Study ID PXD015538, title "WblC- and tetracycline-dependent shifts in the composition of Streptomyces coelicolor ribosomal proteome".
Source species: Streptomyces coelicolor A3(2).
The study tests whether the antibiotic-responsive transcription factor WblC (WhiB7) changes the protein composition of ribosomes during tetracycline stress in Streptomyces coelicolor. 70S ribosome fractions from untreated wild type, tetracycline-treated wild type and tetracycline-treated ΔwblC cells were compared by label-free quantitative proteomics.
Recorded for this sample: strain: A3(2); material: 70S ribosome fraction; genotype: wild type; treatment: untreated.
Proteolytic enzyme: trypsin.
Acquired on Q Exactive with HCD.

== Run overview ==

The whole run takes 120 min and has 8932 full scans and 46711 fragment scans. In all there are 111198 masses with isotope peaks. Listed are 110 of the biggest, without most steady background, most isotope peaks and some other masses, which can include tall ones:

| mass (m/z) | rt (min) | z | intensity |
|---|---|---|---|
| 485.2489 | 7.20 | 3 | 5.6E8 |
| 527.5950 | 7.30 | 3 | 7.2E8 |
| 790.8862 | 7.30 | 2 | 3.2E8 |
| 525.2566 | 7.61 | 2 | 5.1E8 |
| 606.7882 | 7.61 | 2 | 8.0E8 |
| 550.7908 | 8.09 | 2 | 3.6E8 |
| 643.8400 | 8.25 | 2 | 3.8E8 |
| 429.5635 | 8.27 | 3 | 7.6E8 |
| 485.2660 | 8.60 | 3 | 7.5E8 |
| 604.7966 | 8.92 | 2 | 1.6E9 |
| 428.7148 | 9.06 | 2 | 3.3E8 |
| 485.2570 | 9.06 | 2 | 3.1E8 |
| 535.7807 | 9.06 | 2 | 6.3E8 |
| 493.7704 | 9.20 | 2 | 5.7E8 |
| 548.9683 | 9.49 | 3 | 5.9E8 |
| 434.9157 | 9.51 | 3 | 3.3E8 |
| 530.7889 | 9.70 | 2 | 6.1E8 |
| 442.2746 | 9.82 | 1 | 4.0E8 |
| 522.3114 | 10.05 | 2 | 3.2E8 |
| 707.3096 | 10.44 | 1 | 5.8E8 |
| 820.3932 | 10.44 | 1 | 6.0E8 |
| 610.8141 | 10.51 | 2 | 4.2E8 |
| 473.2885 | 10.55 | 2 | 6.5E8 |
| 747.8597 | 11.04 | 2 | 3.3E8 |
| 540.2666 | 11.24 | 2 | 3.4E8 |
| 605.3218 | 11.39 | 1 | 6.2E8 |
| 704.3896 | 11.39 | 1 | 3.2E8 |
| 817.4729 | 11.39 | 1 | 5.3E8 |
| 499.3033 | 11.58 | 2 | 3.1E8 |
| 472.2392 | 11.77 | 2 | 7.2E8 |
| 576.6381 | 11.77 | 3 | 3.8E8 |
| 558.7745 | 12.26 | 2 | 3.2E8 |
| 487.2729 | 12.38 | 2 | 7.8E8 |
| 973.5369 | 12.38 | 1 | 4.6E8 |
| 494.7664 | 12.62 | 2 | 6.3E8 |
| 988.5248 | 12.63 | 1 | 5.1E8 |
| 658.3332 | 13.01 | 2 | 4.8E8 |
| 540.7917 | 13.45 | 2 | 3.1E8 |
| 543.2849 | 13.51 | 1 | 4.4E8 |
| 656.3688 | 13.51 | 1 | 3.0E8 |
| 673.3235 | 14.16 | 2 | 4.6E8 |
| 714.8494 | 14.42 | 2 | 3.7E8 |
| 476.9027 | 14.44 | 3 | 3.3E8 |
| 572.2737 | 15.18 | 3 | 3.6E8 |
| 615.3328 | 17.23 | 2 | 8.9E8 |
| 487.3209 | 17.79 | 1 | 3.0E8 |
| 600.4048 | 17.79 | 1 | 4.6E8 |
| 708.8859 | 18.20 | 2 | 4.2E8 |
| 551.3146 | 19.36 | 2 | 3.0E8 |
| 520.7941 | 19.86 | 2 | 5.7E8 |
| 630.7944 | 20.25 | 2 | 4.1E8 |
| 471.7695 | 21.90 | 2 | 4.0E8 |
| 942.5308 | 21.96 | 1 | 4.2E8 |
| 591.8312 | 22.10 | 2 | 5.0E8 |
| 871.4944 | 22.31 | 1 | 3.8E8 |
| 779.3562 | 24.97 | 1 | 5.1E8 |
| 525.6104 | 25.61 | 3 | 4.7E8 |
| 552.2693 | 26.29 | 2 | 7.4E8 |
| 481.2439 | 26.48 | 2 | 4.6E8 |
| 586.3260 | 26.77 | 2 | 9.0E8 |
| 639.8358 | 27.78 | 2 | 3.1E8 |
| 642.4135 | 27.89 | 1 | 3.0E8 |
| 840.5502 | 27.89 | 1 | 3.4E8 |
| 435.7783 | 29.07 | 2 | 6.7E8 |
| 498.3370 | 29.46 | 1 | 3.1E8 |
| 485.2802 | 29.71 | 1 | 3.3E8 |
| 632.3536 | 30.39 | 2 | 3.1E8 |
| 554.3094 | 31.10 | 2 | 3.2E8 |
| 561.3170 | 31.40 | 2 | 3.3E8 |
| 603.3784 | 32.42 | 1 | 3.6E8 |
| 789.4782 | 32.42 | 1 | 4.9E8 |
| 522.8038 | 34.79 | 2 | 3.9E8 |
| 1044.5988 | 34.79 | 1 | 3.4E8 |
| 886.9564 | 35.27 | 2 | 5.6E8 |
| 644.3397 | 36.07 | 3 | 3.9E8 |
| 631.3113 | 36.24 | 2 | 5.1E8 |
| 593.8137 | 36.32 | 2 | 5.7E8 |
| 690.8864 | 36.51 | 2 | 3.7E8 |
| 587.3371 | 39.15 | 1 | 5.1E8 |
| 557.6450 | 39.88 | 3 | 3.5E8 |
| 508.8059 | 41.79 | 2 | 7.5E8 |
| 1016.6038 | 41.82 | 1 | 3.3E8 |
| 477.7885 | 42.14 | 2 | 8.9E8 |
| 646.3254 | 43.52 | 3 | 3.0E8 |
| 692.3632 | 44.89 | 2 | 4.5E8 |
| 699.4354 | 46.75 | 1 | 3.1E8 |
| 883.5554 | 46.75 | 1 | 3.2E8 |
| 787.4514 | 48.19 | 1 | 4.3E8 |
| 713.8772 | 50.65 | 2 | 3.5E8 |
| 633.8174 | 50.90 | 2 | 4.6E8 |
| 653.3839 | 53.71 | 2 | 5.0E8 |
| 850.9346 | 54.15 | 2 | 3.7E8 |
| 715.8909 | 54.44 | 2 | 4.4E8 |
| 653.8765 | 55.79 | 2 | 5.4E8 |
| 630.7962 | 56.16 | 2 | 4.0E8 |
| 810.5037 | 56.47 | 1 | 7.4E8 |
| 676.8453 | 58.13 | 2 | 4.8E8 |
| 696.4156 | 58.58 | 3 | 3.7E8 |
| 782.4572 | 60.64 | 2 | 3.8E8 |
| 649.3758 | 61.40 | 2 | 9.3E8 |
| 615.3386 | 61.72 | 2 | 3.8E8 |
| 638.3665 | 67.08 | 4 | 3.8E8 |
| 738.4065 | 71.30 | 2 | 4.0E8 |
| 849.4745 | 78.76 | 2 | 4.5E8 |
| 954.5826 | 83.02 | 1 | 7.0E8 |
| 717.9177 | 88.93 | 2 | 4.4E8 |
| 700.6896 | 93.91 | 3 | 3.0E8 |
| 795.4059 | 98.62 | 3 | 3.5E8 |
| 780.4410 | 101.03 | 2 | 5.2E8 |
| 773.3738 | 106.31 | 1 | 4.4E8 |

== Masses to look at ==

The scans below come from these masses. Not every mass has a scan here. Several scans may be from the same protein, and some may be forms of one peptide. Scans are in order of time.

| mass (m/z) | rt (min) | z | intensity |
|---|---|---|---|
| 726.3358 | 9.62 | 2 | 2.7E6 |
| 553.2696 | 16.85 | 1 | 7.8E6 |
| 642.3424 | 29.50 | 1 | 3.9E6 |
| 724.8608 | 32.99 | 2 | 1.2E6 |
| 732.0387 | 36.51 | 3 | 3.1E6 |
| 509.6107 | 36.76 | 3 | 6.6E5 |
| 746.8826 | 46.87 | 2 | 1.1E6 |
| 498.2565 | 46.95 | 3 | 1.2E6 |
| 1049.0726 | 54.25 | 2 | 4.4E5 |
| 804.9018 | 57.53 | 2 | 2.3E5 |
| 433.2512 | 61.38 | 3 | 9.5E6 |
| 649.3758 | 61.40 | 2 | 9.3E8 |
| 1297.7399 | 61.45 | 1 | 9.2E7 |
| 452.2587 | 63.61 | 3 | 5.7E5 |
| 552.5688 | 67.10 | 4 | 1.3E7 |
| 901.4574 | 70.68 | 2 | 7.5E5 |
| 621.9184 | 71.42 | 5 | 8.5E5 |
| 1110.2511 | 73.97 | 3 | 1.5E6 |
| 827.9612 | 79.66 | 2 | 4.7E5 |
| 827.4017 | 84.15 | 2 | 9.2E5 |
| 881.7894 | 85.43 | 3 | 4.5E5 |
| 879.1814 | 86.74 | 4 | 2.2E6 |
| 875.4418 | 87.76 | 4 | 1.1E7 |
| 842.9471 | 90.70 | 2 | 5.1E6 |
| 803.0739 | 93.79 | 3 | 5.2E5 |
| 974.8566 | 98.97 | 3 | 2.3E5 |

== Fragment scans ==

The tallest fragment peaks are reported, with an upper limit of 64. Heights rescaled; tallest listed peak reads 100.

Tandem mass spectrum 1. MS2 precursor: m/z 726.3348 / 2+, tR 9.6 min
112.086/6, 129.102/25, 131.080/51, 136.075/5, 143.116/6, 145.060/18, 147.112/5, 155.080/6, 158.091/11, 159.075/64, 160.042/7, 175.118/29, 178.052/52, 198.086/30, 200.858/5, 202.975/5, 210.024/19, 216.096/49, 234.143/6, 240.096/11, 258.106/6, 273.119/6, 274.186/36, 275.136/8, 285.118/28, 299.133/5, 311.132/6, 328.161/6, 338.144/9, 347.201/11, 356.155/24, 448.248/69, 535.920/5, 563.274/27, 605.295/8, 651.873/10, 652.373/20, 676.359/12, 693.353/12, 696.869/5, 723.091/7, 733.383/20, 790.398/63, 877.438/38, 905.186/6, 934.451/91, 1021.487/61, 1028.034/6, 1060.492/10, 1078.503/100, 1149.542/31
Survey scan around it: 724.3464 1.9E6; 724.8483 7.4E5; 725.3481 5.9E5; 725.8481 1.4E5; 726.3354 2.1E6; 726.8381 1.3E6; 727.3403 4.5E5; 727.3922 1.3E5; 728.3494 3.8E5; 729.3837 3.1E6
Best hit: SAGSAGSGSGGIDTATR, probability 0.99
Protein: serine-type D-Ala-D-Ala carboxypeptidase (SCO4439, Q9KZY7)
Fragment annotation: 112.086 -> immonium R-NH3 | 131.080 -> a2 | 145.060 -> GS internal | 158.091 -> y1-NH3 | 159.075 -> b2 | 175.118 -> y1 | 198.086 -> b3-H2O | 216.096 -> b3 | 273.119 -> GSAG internal | 285.118 -> b4-H2O | 347.201 -> y3 | 356.155 -> b5-H2O | 448.248 -> y4 | 563.274 -> y5 | 676.359 -> y6 | 733.383 -> y7 | 790.398 -> y8 | 877.438 -> y9 | 934.451 -> y10 | 1021.487 -> y11 | 1060.492 -> y12-H2O | 1078.503 -> y12 | 1149.542 -> y13

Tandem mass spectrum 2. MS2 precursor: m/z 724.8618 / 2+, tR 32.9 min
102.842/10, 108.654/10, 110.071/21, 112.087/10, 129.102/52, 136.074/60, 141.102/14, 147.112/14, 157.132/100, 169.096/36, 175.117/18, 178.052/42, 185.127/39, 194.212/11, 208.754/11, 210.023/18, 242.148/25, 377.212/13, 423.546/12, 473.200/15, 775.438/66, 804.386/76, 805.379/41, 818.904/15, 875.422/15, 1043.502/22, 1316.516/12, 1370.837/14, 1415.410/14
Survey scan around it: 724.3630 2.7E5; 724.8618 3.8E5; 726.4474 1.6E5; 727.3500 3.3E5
Best hit: AIGYPAAPPYDGQK via the M+1 peak, probability 0.90
Protein: Secreted protein (SCO5798, O69974)
Fragment annotation: 129.102 -> y1-H2O | 136.074 -> immonium Y | 141.102 -> PA-CO internal | 147.112 -> y1 | 157.132 -> a2 | 169.096 -> PA internal | 185.127 -> b2 | 242.148 -> b3 | 473.200 -> PPYD internal | 804.386 -> y7 | 875.422 -> y8 | 1043.502 -> y10

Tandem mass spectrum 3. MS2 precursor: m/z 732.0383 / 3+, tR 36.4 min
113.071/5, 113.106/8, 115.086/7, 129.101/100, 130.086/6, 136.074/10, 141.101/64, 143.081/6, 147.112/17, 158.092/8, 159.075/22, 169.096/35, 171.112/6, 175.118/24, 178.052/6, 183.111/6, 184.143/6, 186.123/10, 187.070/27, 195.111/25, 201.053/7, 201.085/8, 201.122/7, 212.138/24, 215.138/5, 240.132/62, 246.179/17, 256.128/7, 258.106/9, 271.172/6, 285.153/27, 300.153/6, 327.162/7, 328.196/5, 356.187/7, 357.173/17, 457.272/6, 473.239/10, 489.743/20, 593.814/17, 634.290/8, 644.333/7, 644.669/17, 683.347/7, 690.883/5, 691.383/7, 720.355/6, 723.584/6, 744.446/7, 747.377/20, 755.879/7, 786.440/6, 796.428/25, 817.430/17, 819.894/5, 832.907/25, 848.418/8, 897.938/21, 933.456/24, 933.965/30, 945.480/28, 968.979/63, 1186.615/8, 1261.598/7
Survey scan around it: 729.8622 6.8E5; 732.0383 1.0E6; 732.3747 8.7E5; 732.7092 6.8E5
Best hit: unknown

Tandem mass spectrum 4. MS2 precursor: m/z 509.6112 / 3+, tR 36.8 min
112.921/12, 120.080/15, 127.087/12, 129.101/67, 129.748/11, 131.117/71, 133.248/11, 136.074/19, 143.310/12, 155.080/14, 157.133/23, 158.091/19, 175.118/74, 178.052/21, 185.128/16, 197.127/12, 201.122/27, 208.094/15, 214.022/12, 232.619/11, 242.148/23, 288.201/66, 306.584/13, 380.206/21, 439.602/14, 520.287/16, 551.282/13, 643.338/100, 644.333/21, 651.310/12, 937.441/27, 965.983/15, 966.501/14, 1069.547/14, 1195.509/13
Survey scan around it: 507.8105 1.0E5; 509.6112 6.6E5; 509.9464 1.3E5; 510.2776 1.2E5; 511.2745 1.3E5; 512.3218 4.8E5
Best hit: LQAILNDGREELR, probability 0.90
Protein: Lipoprotein (SCO4546, Q9F3F7)
Fragment annotation: 158.091 -> y1-NH3 | 175.118 -> y1 | 242.148 -> b2 | 288.201 -> y2 | 380.206 -> y6^2 | 551.282 -> y9^2 | 643.338 -> y11^2

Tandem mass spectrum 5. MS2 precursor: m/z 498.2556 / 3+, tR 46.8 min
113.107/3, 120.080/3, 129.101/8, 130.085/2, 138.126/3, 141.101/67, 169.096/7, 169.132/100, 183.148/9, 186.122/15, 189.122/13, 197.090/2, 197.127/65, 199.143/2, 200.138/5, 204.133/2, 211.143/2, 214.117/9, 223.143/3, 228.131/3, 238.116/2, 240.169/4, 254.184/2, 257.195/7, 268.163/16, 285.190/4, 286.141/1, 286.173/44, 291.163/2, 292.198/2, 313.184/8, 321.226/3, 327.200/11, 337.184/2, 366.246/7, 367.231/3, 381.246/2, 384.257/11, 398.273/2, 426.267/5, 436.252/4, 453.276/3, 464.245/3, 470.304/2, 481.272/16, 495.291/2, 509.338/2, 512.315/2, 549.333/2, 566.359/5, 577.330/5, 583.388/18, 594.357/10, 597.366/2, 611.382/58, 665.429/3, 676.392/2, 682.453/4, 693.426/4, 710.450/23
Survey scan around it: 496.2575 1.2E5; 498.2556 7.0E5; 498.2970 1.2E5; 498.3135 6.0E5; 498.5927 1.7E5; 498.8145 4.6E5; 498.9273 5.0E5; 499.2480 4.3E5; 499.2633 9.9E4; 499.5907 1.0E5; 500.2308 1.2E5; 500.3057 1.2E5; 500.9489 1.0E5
Best hit: LGDEAKGVFDAVSGK, probability 0.60
Protein: Secreted protein (SCO5798, O69974), if the peptide is right
Fragment annotation: 120.080 -> immonium F | 129.101 -> y1-H2O | 130.085 -> y1-NH3 | 186.122 -> y2-H2O | 204.133 -> y2 | 286.141 -> b3 | 291.163 -> y3

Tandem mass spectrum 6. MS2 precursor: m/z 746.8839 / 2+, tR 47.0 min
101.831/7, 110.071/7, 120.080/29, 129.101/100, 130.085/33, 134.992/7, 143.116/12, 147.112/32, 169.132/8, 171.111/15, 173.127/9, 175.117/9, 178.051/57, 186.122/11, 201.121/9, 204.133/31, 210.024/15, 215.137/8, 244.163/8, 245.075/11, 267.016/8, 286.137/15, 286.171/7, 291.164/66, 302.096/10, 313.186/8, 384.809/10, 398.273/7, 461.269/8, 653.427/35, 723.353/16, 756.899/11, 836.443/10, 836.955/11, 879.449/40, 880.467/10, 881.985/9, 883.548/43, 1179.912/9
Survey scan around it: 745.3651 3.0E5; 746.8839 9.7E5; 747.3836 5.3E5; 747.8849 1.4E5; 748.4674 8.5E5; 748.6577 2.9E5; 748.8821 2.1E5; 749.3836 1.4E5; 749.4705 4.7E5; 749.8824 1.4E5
Best hit: LGDEAKGVFDAVSGK, probability 0.99
Protein: Secreted protein (SCO5798, O69974)
Fragment annotation: 120.080 -> immonium F | 129.101 -> y1-H2O | 130.085 -> y1-NH3 | 143.116 -> a2 | 147.112 -> y1 | 171.111 -> b2 | 186.122 -> y2-H2O | 204.133 -> y2 | 286.137 -> b3 | 291.164 -> y3 | 302.096 -> GDE internal | 461.269 -> y5 | 879.449 -> y9

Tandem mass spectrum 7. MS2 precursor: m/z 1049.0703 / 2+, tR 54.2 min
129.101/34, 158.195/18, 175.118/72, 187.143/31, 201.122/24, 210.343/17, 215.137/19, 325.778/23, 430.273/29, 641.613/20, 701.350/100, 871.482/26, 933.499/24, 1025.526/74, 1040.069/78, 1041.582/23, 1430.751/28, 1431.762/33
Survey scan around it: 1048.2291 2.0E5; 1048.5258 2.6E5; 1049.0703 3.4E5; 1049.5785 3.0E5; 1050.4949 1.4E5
Best hit: unidentified

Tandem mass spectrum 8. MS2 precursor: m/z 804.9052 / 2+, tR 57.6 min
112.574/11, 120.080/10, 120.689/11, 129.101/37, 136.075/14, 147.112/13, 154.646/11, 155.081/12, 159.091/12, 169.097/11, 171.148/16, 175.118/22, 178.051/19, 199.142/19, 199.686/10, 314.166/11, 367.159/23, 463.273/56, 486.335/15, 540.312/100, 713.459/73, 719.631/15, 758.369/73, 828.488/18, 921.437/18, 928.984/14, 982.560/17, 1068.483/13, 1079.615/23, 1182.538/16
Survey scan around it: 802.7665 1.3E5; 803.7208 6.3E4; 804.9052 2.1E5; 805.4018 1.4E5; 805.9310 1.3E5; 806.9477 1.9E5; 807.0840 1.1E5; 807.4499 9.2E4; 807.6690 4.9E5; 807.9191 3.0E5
Best hit: VVDINFYPTEQAGR, probability 0.90
Protein: Ribonucleoside-diphosphate reductase (nrdA, Q9L3F5)
Fragment annotation: 120.080 -> immonium F | 136.075 -> immonium Y | 171.148 -> a2 | 175.118 -> y1 | 199.142 -> b2 | 314.166 -> b3 | 758.369 -> y7 | 921.437 -> y8 | 1068.483 -> y9 | 1182.538 -> y10

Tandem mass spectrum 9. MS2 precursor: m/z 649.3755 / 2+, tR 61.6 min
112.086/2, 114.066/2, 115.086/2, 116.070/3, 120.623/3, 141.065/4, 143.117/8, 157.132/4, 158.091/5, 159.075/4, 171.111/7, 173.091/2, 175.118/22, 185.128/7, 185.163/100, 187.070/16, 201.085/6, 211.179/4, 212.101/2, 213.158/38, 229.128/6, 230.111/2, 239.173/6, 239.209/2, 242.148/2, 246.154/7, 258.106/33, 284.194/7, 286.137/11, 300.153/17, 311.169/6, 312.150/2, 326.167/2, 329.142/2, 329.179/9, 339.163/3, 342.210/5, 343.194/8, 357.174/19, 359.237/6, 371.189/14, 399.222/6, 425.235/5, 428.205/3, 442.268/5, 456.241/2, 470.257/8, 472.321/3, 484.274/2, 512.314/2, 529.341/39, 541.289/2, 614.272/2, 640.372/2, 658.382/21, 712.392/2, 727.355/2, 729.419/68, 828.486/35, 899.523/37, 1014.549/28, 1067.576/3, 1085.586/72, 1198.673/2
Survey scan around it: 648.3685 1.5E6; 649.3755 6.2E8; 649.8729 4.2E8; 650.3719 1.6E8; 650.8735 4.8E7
Best hit: VIADAVAEGLIAR, probability 0.99
Protein: Small ribosomal subunit protein uS2 (rpsB, O31212)
Fragment annotation: 112.086 -> immonium R-NH3 | 143.117 -> AV-CO internal | 157.132 -> IA-CO internal | 158.091 -> y1-NH3 | 159.075 -> AD-CO internal | 171.111 -> AV internal | 173.091 -> AE-CO internal | 175.118 -> y1 | 185.128 -> IA internal | 185.163 -> a2 | 187.070 -> AD internal | 201.085 -> AE internal | 213.158 -> b2 | 229.128 -> y2-NH3 | 242.148 -> AVA internal | 246.154 -> y2 | 258.106 -> ADA internal | 284.194 -> b3 | 286.137 -> DAV internal | 300.153 -> IAD internal | 342.210 -> y3-NH3 | 357.174 -> ADAV internal | 359.237 -> y3 | 371.189 -> IADA internal | 399.222 -> b4 | 470.257 -> b5 | 472.321 -> y4 | 512.314 -> y5-NH3 | 529.341 -> y5 | 658.382 -> y6 | 712.392 -> y7-NH3 | 729.419 -> y7 | 828.486 -> y8 | 899.523 -> y9 | 1014.549 -> y10 | 1067.576 -> y11-H2O | 1085.586 -> y11 | 1198.673 -> y12

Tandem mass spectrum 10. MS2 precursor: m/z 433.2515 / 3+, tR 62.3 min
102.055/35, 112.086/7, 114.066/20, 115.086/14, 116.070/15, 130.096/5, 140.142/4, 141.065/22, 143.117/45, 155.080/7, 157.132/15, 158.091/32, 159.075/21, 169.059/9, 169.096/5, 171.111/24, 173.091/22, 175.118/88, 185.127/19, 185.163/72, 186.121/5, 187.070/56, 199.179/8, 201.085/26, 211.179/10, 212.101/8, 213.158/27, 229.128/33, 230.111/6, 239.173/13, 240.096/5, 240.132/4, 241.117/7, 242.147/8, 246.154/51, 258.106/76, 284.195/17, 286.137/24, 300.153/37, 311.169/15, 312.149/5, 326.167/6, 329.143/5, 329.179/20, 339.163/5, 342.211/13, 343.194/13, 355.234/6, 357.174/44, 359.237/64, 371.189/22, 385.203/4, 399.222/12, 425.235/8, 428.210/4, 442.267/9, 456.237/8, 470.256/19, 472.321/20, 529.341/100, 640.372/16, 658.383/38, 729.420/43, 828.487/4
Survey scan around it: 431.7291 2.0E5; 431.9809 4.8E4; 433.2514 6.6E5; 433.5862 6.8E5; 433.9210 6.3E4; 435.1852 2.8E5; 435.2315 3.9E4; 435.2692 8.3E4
Same neutral mass as scan 9, at another charge. Shared peaks include that scan's y1, y2, y3, y4, y5, y6, y7 and y8.
Best hit: VIADAVAEGLIAR, probability 0.99
Protein: Small ribosomal subunit protein uS2 (rpsB, O31212)
Fragment annotation: 102.055 -> immonium E | 112.086 -> immonium R-NH3 | 143.117 -> AV-CO internal | 157.132 -> IA-CO internal | 158.091 -> y1-NH3 | 159.075 -> AD-CO internal | 171.111 -> AV internal | 173.091 -> AE-CO internal | 175.118 -> y1 | 185.127 -> IA internal | 185.163 -> a2 | 187.070 -> AD internal | 201.085 -> AE internal | 213.158 -> b2 | 229.128 -> y2-NH3 | 242.147 -> AVA internal | 246.154 -> y2 | 258.106 -> ADA internal | 284.195 -> b3 | 286.137 -> DAV internal | 300.153 -> IAD internal | 342.211 -> y3-NH3 | 355.234 -> GLIA internal | 357.174 -> ADAV internal | 359.237 -> y3 | 371.189 -> IADA internal | 399.222 -> b4 | 470.256 -> b5 | 472.321 -> y4 | 529.341 -> y5 | 658.383 -> y6 | 729.420 -> y7 | 828.487 -> y8

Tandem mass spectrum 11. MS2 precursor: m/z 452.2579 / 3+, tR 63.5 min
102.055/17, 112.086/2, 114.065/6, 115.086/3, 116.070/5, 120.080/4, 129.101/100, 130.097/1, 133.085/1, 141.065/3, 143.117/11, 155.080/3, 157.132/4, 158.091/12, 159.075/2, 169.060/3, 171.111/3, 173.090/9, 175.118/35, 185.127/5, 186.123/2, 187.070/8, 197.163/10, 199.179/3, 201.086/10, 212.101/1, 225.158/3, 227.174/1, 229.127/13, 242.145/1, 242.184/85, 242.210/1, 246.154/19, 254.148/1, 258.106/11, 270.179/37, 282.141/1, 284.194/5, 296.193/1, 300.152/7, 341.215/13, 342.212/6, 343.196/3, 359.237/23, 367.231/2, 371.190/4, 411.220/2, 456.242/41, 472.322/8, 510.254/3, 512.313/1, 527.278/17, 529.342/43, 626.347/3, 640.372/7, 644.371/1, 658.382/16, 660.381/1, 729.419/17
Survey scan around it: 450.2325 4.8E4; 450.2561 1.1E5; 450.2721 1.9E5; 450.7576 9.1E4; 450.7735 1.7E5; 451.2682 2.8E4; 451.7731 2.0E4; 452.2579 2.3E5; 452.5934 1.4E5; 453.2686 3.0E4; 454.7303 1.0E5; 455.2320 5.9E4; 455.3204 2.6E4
Against scan 9, the neutral mass is about 57.02 Da heavier. The peaks in common include scan 9's y1, y2, y3, y4, y5, y6 and y7. Moved by the same mass: that scan's b2 to 270.179, b3 to 341.215, b4 to 456.242, b5 to 527.278.
Best hit: [Carbamidomethyl]-VIADAVAEGLIAR, probability 0.75
Protein: Small ribosomal subunit protein uS2 (rpsB, O31212), if the peptide is right
Fragment annotation: 102.055 -> immonium E | 112.086 -> immonium R-NH3 | 129.101 -> a1 | 143.117 -> AV-CO internal | 157.132 -> IA-CO internal | 158.091 -> y1-NH3 | 159.075 -> AD-CO internal | 171.111 -> AV internal | 173.090 -> AE-CO internal | 175.118 -> y1 | 185.127 -> IA internal | 187.070 -> AD internal | 199.179 -> LI-CO internal | 201.086 -> AE internal | 227.174 -> LI internal | 229.127 -> y2-NH3 | 242.184 -> a2 | 246.154 -> y2 | 258.106 -> ADA internal | 270.179 -> b2 | 284.194 -> GLI internal | 300.152 -> IAD internal | 341.215 -> b3 | 342.212 -> y3-NH3 | 359.237 -> y3 | 371.190 -> IADA internal | 456.242 -> b4 | 472.322 -> y4 | 512.313 -> y5-NH3 | 527.278 -> b5 | 529.342 -> y5 | 626.347 -> b6 | 640.372 -> y6-H2O | 658.382 -> y6 | 729.419 -> y7

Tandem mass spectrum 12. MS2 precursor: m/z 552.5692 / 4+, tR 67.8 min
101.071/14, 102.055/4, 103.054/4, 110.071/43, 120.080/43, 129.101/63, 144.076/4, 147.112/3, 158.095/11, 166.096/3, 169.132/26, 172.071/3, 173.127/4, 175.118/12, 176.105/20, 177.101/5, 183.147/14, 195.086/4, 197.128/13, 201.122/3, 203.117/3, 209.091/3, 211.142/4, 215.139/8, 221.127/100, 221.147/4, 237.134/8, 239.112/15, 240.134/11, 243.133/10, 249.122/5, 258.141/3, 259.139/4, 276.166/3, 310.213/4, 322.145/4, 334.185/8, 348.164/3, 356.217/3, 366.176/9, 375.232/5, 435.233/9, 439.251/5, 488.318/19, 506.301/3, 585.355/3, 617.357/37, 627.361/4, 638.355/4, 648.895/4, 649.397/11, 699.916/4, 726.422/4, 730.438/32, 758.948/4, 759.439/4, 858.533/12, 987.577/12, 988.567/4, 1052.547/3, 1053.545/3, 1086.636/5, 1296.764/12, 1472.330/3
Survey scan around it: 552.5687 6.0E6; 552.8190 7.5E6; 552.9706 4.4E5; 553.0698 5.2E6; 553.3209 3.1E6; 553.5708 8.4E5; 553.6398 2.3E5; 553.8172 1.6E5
Best hit: LTFVVGLAVGYVLGTKAGRER via the M+1 peak, probability 0.35
Protein: Secreted protein (SCO2461, Q9L085), if the peptide is right
Fragment annotation: 102.055 -> immonium E | 120.080 -> immonium F | 158.095 -> y1-NH3 | 175.118 -> y1 | 197.128 -> b2-H2O | 215.139 -> b2 | 617.357 -> b6 | 730.438 -> b7 | 987.577 -> y9 | 1086.636 -> y10

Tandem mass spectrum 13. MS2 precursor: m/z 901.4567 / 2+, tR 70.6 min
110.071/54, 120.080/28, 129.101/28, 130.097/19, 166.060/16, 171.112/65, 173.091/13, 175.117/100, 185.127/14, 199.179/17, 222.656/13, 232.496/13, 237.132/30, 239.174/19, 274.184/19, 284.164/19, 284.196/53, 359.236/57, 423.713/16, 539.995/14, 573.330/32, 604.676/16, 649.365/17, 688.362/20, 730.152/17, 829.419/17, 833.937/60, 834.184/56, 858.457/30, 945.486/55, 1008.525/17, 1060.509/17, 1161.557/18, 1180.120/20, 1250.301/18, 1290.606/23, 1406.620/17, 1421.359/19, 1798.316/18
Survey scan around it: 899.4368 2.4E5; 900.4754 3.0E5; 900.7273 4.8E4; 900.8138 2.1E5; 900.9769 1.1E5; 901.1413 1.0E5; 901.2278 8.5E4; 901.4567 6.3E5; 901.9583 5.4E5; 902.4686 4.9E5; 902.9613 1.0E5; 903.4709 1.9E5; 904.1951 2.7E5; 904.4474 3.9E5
Best hit: VAILDETDSGLDVDALR, probability 0.99
Protein: ABC transporter ATP-binding subunit (SCO1922, Q9XAD4)
Fragment annotation: 171.112 -> b2 | 175.117 -> y1 | 185.127 -> AI internal | 284.196 -> b3 | 359.236 -> y3 | 573.330 -> y5 | 688.362 -> y6 | 858.457 -> y8 | 945.486 -> y9 | 1060.509 -> y10 | 1161.557 -> y11 | 1290.606 -> y12

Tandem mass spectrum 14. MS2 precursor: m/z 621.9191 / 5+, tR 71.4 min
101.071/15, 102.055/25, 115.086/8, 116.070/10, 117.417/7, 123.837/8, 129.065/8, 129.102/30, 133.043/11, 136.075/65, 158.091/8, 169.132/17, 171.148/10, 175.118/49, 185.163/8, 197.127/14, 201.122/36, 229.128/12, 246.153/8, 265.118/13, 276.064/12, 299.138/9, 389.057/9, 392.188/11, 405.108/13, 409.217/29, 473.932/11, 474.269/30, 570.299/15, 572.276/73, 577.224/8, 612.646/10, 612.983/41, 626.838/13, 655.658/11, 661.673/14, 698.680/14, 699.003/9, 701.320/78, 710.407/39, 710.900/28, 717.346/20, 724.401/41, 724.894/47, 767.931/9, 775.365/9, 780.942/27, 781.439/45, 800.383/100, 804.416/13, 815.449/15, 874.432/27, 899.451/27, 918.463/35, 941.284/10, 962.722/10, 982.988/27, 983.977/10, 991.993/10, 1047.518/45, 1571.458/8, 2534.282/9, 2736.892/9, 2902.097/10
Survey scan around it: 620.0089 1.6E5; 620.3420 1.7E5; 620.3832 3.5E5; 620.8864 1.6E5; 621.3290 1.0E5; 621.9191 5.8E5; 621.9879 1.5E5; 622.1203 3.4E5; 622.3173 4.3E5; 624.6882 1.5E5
Best hit: no peptide assigned

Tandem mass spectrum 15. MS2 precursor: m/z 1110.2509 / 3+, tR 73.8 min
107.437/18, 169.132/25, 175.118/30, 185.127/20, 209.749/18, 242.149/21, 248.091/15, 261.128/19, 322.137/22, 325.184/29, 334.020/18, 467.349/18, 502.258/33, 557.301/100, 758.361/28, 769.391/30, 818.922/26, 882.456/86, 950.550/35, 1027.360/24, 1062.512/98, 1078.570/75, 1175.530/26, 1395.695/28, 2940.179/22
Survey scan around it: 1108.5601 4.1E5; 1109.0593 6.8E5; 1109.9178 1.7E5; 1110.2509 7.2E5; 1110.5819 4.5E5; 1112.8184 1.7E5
Best hit: ALLDSVAKQDGDPVQVVVVGN[Deamidated]GSPVPEVPEGVR via the M+1 peak, probability 0.35; ALLDSVAKQDGDPVQVVVVGNGSPVPEVPEGVR via the M+2 peak, probability 0.25
The extra dalton could be deamidation or an isotope peak.
Protein: Glycosyltransferase (SCO6756, Q9X7V1), if the peptide is right
Fragment annotation for the first candidate: 175.118 -> y1 | 185.127 -> b2 | 325.184 -> PVQ internal | 557.301 -> y5 | 769.391 -> b15^2 | 818.922 -> b16^2 | 882.456 -> y8 | 1078.570 -> y10

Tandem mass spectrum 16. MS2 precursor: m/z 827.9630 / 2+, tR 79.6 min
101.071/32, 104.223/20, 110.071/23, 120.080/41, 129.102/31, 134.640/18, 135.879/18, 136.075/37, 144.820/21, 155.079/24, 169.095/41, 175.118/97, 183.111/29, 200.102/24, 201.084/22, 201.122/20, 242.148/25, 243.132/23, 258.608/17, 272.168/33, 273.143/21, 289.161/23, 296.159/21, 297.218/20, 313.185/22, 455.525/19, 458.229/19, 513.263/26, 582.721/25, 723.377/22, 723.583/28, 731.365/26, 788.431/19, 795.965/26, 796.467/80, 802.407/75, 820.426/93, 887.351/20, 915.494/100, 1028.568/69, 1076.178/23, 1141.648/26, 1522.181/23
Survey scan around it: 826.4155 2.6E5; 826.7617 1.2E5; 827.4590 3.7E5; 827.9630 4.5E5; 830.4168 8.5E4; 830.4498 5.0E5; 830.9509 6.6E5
Best hit: EALQAILIASANNVAR via the M+1 peak, probability 0.90
Protein: serine-type D-Ala-D-Ala carboxypeptidase (SCO4439, Q9KZY7)
Fragment annotation: 101.071 -> immonium Q | 175.118 -> y1 | 201.084 -> b2 | 296.159 -> b3-H2O | 313.185 -> ALQ internal | 513.263 -> b5 | 731.365 -> y7 | 802.407 -> y8 | 915.494 -> y9 | 1028.568 -> y10 | 1141.648 -> y11

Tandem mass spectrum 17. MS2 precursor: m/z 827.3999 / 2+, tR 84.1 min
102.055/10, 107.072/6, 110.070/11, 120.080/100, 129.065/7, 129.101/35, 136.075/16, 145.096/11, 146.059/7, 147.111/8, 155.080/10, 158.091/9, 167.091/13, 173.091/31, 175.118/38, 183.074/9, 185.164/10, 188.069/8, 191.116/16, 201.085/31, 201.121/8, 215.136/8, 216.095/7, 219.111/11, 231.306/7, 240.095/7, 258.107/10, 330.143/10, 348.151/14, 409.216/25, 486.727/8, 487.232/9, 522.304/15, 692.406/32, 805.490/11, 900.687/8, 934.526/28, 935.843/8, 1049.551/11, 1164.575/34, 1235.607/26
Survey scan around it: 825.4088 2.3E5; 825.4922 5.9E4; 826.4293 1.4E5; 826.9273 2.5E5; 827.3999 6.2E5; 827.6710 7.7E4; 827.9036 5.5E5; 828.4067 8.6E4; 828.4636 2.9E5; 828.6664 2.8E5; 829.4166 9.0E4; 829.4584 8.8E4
Best hit: EAFAADDELGIISFR, probability 0.90
Protein: Glycosyltransferase (SCO6756, Q9X7V1)
Fragment annotation: 102.055 -> a1 | 120.080 -> immonium F | 158.091 -> y1-NH3 | 173.091 -> a2 | 175.118 -> y1 | 183.074 -> b2-H2O | 191.116 -> AF-CO internal | 201.085 -> b2 | 201.121 -> IS internal | 219.111 -> AF internal | 258.107 -> AAD internal | 330.143 -> b3-H2O | 348.151 -> b3 | 409.216 -> y3 | 522.304 -> y4 | 692.406 -> y6 | 805.490 -> y7 | 934.526 -> y8 | 1049.551 -> y9 | 1164.575 -> y10 | 1235.607 -> y11

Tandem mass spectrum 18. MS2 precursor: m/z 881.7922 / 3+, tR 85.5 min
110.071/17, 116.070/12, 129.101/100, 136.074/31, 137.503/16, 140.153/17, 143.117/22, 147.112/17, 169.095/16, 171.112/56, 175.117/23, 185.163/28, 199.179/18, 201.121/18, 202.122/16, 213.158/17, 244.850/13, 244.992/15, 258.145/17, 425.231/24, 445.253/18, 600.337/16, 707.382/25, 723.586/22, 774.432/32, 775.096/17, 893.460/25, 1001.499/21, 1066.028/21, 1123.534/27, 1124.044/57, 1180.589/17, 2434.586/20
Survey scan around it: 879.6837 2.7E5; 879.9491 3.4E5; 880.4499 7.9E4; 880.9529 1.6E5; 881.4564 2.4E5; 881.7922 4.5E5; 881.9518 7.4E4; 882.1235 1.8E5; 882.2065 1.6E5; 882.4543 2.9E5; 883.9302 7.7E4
Best hit: VAILDETDSGLDVDALRVVSEGVNR via the M+1 peak, probability 0.90
Protein: ABC transporter ATP-binding subunit (SCO1922, Q9XAD4)
Fragment annotation: 143.117 -> a2 | 171.112 -> b2 | 175.117 -> y1 | 445.253 -> y4 | 600.337 -> y11^2 | 707.382 -> y13^2 | 893.460 -> y17^2 | 1001.499 -> y19^2 | 1066.028 -> y20^2 | 1123.534 -> y21^2 | 1124.044 -> y21^2 M+1

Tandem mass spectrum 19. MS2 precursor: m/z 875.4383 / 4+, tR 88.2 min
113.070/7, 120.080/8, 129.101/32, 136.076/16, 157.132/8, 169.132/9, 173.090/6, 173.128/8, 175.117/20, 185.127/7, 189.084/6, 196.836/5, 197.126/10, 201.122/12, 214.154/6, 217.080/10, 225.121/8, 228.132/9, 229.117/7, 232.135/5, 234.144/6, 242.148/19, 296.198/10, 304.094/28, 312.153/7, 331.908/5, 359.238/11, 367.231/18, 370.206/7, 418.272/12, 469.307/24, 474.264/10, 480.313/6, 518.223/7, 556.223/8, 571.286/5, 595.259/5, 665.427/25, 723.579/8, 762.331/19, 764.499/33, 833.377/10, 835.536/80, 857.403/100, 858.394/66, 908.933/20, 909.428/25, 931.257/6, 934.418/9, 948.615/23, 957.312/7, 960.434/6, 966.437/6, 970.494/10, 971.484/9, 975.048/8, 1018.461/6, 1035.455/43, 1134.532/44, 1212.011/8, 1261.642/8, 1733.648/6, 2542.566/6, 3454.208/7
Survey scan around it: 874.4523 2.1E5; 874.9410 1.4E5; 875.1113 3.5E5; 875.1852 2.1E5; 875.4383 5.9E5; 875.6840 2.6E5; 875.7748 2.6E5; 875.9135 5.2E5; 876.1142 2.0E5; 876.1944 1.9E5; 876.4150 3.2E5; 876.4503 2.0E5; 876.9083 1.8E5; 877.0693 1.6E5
Best hit: KLNIPVVAILDTNC[Carbamidomethyl]DPDEVDHK[Acetyl]IPGNDDAIR, probability 0.90
Protein: Small ribosomal subunit protein uS2 (rpsB, O31212)
Fragment annotation: 175.117 -> y1 | 359.238 -> y3 | 367.231 -> PVVA internal | 418.272 -> b8^2 | 469.307 -> b4 | 474.264 -> y4 | 480.313 -> PVVAI internal | 556.223 -> PDEVD internal | 571.286 -> y5-H2O | 665.427 -> b6 | 764.499 -> b7 | 835.536 -> b8 | 857.403 -> y8 | 948.615 -> b9 | 970.494 -> y9

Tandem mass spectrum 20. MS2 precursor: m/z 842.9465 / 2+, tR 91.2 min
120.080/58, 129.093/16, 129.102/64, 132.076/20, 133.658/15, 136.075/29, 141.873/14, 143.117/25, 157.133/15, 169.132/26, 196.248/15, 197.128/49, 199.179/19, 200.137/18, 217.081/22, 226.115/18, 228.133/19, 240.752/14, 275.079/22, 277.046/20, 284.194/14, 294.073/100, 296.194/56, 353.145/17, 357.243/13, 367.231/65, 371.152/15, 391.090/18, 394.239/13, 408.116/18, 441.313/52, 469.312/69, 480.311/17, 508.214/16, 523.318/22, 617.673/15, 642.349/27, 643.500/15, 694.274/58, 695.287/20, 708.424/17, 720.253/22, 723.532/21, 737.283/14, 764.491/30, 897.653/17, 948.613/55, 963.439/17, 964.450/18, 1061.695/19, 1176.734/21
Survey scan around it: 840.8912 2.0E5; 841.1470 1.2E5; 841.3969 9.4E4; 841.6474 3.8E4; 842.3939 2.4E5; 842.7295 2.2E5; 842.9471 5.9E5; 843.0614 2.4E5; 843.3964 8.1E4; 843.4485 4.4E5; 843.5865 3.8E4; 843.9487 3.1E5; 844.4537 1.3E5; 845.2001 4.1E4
Against scan 19, the neutral mass is about 1813.85 Da lighter. The peaks in common include scan 19's b4, b7 and b9.
Best hit: KLNIPVVAILDTNC[Carbamidomethyl]D, probability 0.99
Protein: Small ribosomal subunit protein uS2 (rpsB, O31212)
Fragment annotation: 284.194 -> VAI internal | 294.073 -> y2 | 296.194 -> PVV internal | 367.231 -> PVVA internal | 391.090 -> y3-NH3 | 408.116 -> y3 | 441.313 -> a4 | 469.312 -> b4 | 720.253 -> y6-NH3 | 737.283 -> y6 | 764.491 -> b7 | 948.613 -> b9 | 1061.695 -> b10 | 1176.734 -> b11

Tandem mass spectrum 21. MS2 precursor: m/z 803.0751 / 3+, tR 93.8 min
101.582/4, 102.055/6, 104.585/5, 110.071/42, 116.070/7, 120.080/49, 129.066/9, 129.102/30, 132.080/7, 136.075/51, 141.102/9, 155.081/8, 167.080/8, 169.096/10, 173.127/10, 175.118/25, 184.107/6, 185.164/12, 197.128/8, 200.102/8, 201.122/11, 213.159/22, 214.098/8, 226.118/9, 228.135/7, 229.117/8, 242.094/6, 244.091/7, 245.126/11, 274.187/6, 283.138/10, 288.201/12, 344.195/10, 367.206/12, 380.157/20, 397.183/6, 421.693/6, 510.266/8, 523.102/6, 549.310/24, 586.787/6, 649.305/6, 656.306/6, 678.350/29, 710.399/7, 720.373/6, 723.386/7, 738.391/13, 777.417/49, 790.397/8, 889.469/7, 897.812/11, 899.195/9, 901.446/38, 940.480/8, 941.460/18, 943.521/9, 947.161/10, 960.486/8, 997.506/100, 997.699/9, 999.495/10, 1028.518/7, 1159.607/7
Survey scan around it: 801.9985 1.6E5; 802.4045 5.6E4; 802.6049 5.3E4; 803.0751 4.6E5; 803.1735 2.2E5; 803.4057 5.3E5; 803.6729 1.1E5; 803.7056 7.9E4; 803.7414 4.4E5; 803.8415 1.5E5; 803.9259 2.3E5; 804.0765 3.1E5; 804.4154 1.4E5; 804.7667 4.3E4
Best hit: SIGHPFVYPANNLGYVENFLR, probability 0.99
Protein: Citrate synthase (citA, Q9R339)
Fragment annotation: 102.055 -> immonium E | 110.071 -> immonium H | 120.080 -> immonium F | 136.075 -> immonium Y | 141.102 -> PA-CO internal | 169.096 -> PA internal | 173.127 -> a2 | 175.118 -> y1 | 201.122 -> b2 | 229.117 -> VE internal | 244.091 -> EN internal | 245.126 -> PF internal | 283.138 -> PAN internal | 288.201 -> y2 | 344.195 -> PFV internal | 397.183 -> PANN internal | 510.266 -> PANNL internal | 549.310 -> y4 | 649.305 -> b12^2 | 678.350 -> y5 | 720.373 -> b7-H2O | 738.391 -> b7 | 777.417 -> y6 | 901.446 -> b8 | 940.480 -> y7 | 997.506 -> y8

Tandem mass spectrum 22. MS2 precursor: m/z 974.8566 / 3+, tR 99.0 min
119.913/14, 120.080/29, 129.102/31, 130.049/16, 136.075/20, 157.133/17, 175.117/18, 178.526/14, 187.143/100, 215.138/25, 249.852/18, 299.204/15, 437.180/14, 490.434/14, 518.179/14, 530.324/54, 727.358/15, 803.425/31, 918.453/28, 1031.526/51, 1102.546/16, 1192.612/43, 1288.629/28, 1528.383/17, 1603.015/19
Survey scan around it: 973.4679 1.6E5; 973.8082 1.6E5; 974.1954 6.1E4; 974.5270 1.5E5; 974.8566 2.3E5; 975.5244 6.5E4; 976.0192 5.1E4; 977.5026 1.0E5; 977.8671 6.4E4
Best hit: TIVGAVVRQPDVGGGILDAALDASDELIR via the M+2 peak, probability 0.85; TIVGAVVRQ[Deamidated]PDVGGGILDAALDASDELIR via the M+1 peak, probability 0.05
The extra dalton could be deamidation or an isotope peak.
Protein: serine-type D-Ala-D-Ala carboxypeptidase (SCO4439, Q9KZY7)
Fragment annotation for the first candidate: 175.117 -> y1 | 187.143 -> a2 | 215.138 -> b2 | 530.324 -> y4 | 803.425 -> y7 | 918.453 -> y8 | 1031.526 -> y9 | 1102.546 -> y10 | 1288.629 -> y12

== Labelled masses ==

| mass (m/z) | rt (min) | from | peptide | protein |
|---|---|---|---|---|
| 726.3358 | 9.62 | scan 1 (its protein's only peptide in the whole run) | SAGSAGSGSGGIDTATR | serine-type D-Ala-D-Ala carboxypeptidase (Q9KZY7) (rests on one peptide) |
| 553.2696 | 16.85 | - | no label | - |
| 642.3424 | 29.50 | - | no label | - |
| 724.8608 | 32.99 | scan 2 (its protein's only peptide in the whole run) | AIGYPAAPPYDGQK via the M+1 peak | Secreted protein (O69974) (rests on one peptide) |
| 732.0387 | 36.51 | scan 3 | no label | - |
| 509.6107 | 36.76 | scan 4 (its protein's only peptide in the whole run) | LQAILNDGREELR | Lipoprotein (Q9F3F7) (rests on one peptide) |
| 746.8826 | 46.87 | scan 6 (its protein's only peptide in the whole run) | LGDEAKGVFDAVSGK | Secreted protein (O69974) (rests on one peptide) |
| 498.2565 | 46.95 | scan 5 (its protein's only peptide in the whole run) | LGDEAKGVFDAVSGK (uncertain) | Secreted protein (O69974), if the peptide is right (rests on one peptide) |
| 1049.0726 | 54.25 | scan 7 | no label | - |
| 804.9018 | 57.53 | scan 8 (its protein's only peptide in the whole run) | VVDINFYPTEQAGR | nrdA (rests on one peptide) |
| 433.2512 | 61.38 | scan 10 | VIADAVAEGLIAR | rpsB |
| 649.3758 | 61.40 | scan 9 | VIADAVAEGLIAR | rpsB |
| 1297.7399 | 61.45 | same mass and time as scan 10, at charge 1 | VIADAVAEGLIAR | rpsB |
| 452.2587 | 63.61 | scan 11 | [Carbamidomethyl]-VIADAVAEGLIAR (uncertain) | rpsB, if the peptide is right |
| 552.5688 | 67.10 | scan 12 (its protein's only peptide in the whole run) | LTFVVGLAVGYVLGTKAGRER via the M+1 peak (only a guess) | Secreted protein (Q9L085), if the peptide is right (rests on one peptide) |
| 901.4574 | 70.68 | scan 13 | VAILDETDSGLDVDALR | ABC transporter ATP-binding subunit (Q9XAD4) |
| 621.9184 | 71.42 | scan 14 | no label | - |
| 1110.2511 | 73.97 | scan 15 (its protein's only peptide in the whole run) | ALLDSVAKQDGDPVQVVVVGN[Deamidated]GSPVPEVPEGVR via the M+1 peak (only a guess) | Glycosyltransferase (Q9X7V1), if the peptide is right (rests on one peptide) |
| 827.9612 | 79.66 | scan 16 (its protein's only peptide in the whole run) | EALQAILIASANNVAR via the M+1 peak | serine-type D-Ala-D-Ala carboxypeptidase (Q9KZY7) (rests on one peptide) |
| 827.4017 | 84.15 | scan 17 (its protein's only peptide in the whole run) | EAFAADDELGIISFR | Glycosyltransferase (Q9X7V1) (rests on one peptide) |
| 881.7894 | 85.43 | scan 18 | VAILDETDSGLDVDALRVVSEGVNR via the M+1 peak | ABC transporter ATP-binding subunit (Q9XAD4) |
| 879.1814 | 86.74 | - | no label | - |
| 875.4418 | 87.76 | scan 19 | KLNIPVVAILDTNC[Carbamidomethyl]DPDEVDHK[Acetyl]IPGNDDAIR | rpsB |
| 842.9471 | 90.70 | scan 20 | KLNIPVVAILDTNC[Carbamidomethyl]D | rpsB |
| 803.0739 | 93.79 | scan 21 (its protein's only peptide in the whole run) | SIGHPFVYPANNLGYVENFLR | citA (rests on one peptide) |
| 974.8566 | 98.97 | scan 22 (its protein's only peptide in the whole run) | TIVGAVVRQPDVGGGILDAALDASDELIR via the M+2 peak | serine-type D-Ala-D-Ala carboxypeptidase (Q9KZY7) (rests on one peptide) |

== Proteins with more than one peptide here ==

- Scans 1, 16 and 22: 3 peptides of serine-type D-Ala-D-Ala carboxypeptidase (SCO4439, Q9KZY7). These scans cover residues 9-25, 567-582 and 701-729 of its 832 residues.
- Scans 2 and 6: 2 peptides of Secreted protein (SCO5798, O69974). These scans cover residues 312-325 and 391-405 of its 409 residues. Scan 5 may belong here too.
- Scans 9, 10, 19 and 20: 3 peptides of Small ribosomal subunit protein uS2 (rpsB, O31212). These scans cover residues 179-209 and 217-229 of its 310 residues. Scan 11 may belong here too.
- Scans 13 and 18: 2 peptides of ABC transporter ATP-binding subunit (SCO1922, Q9XAD4). These scans cover residues 168-192 of its 254 residues.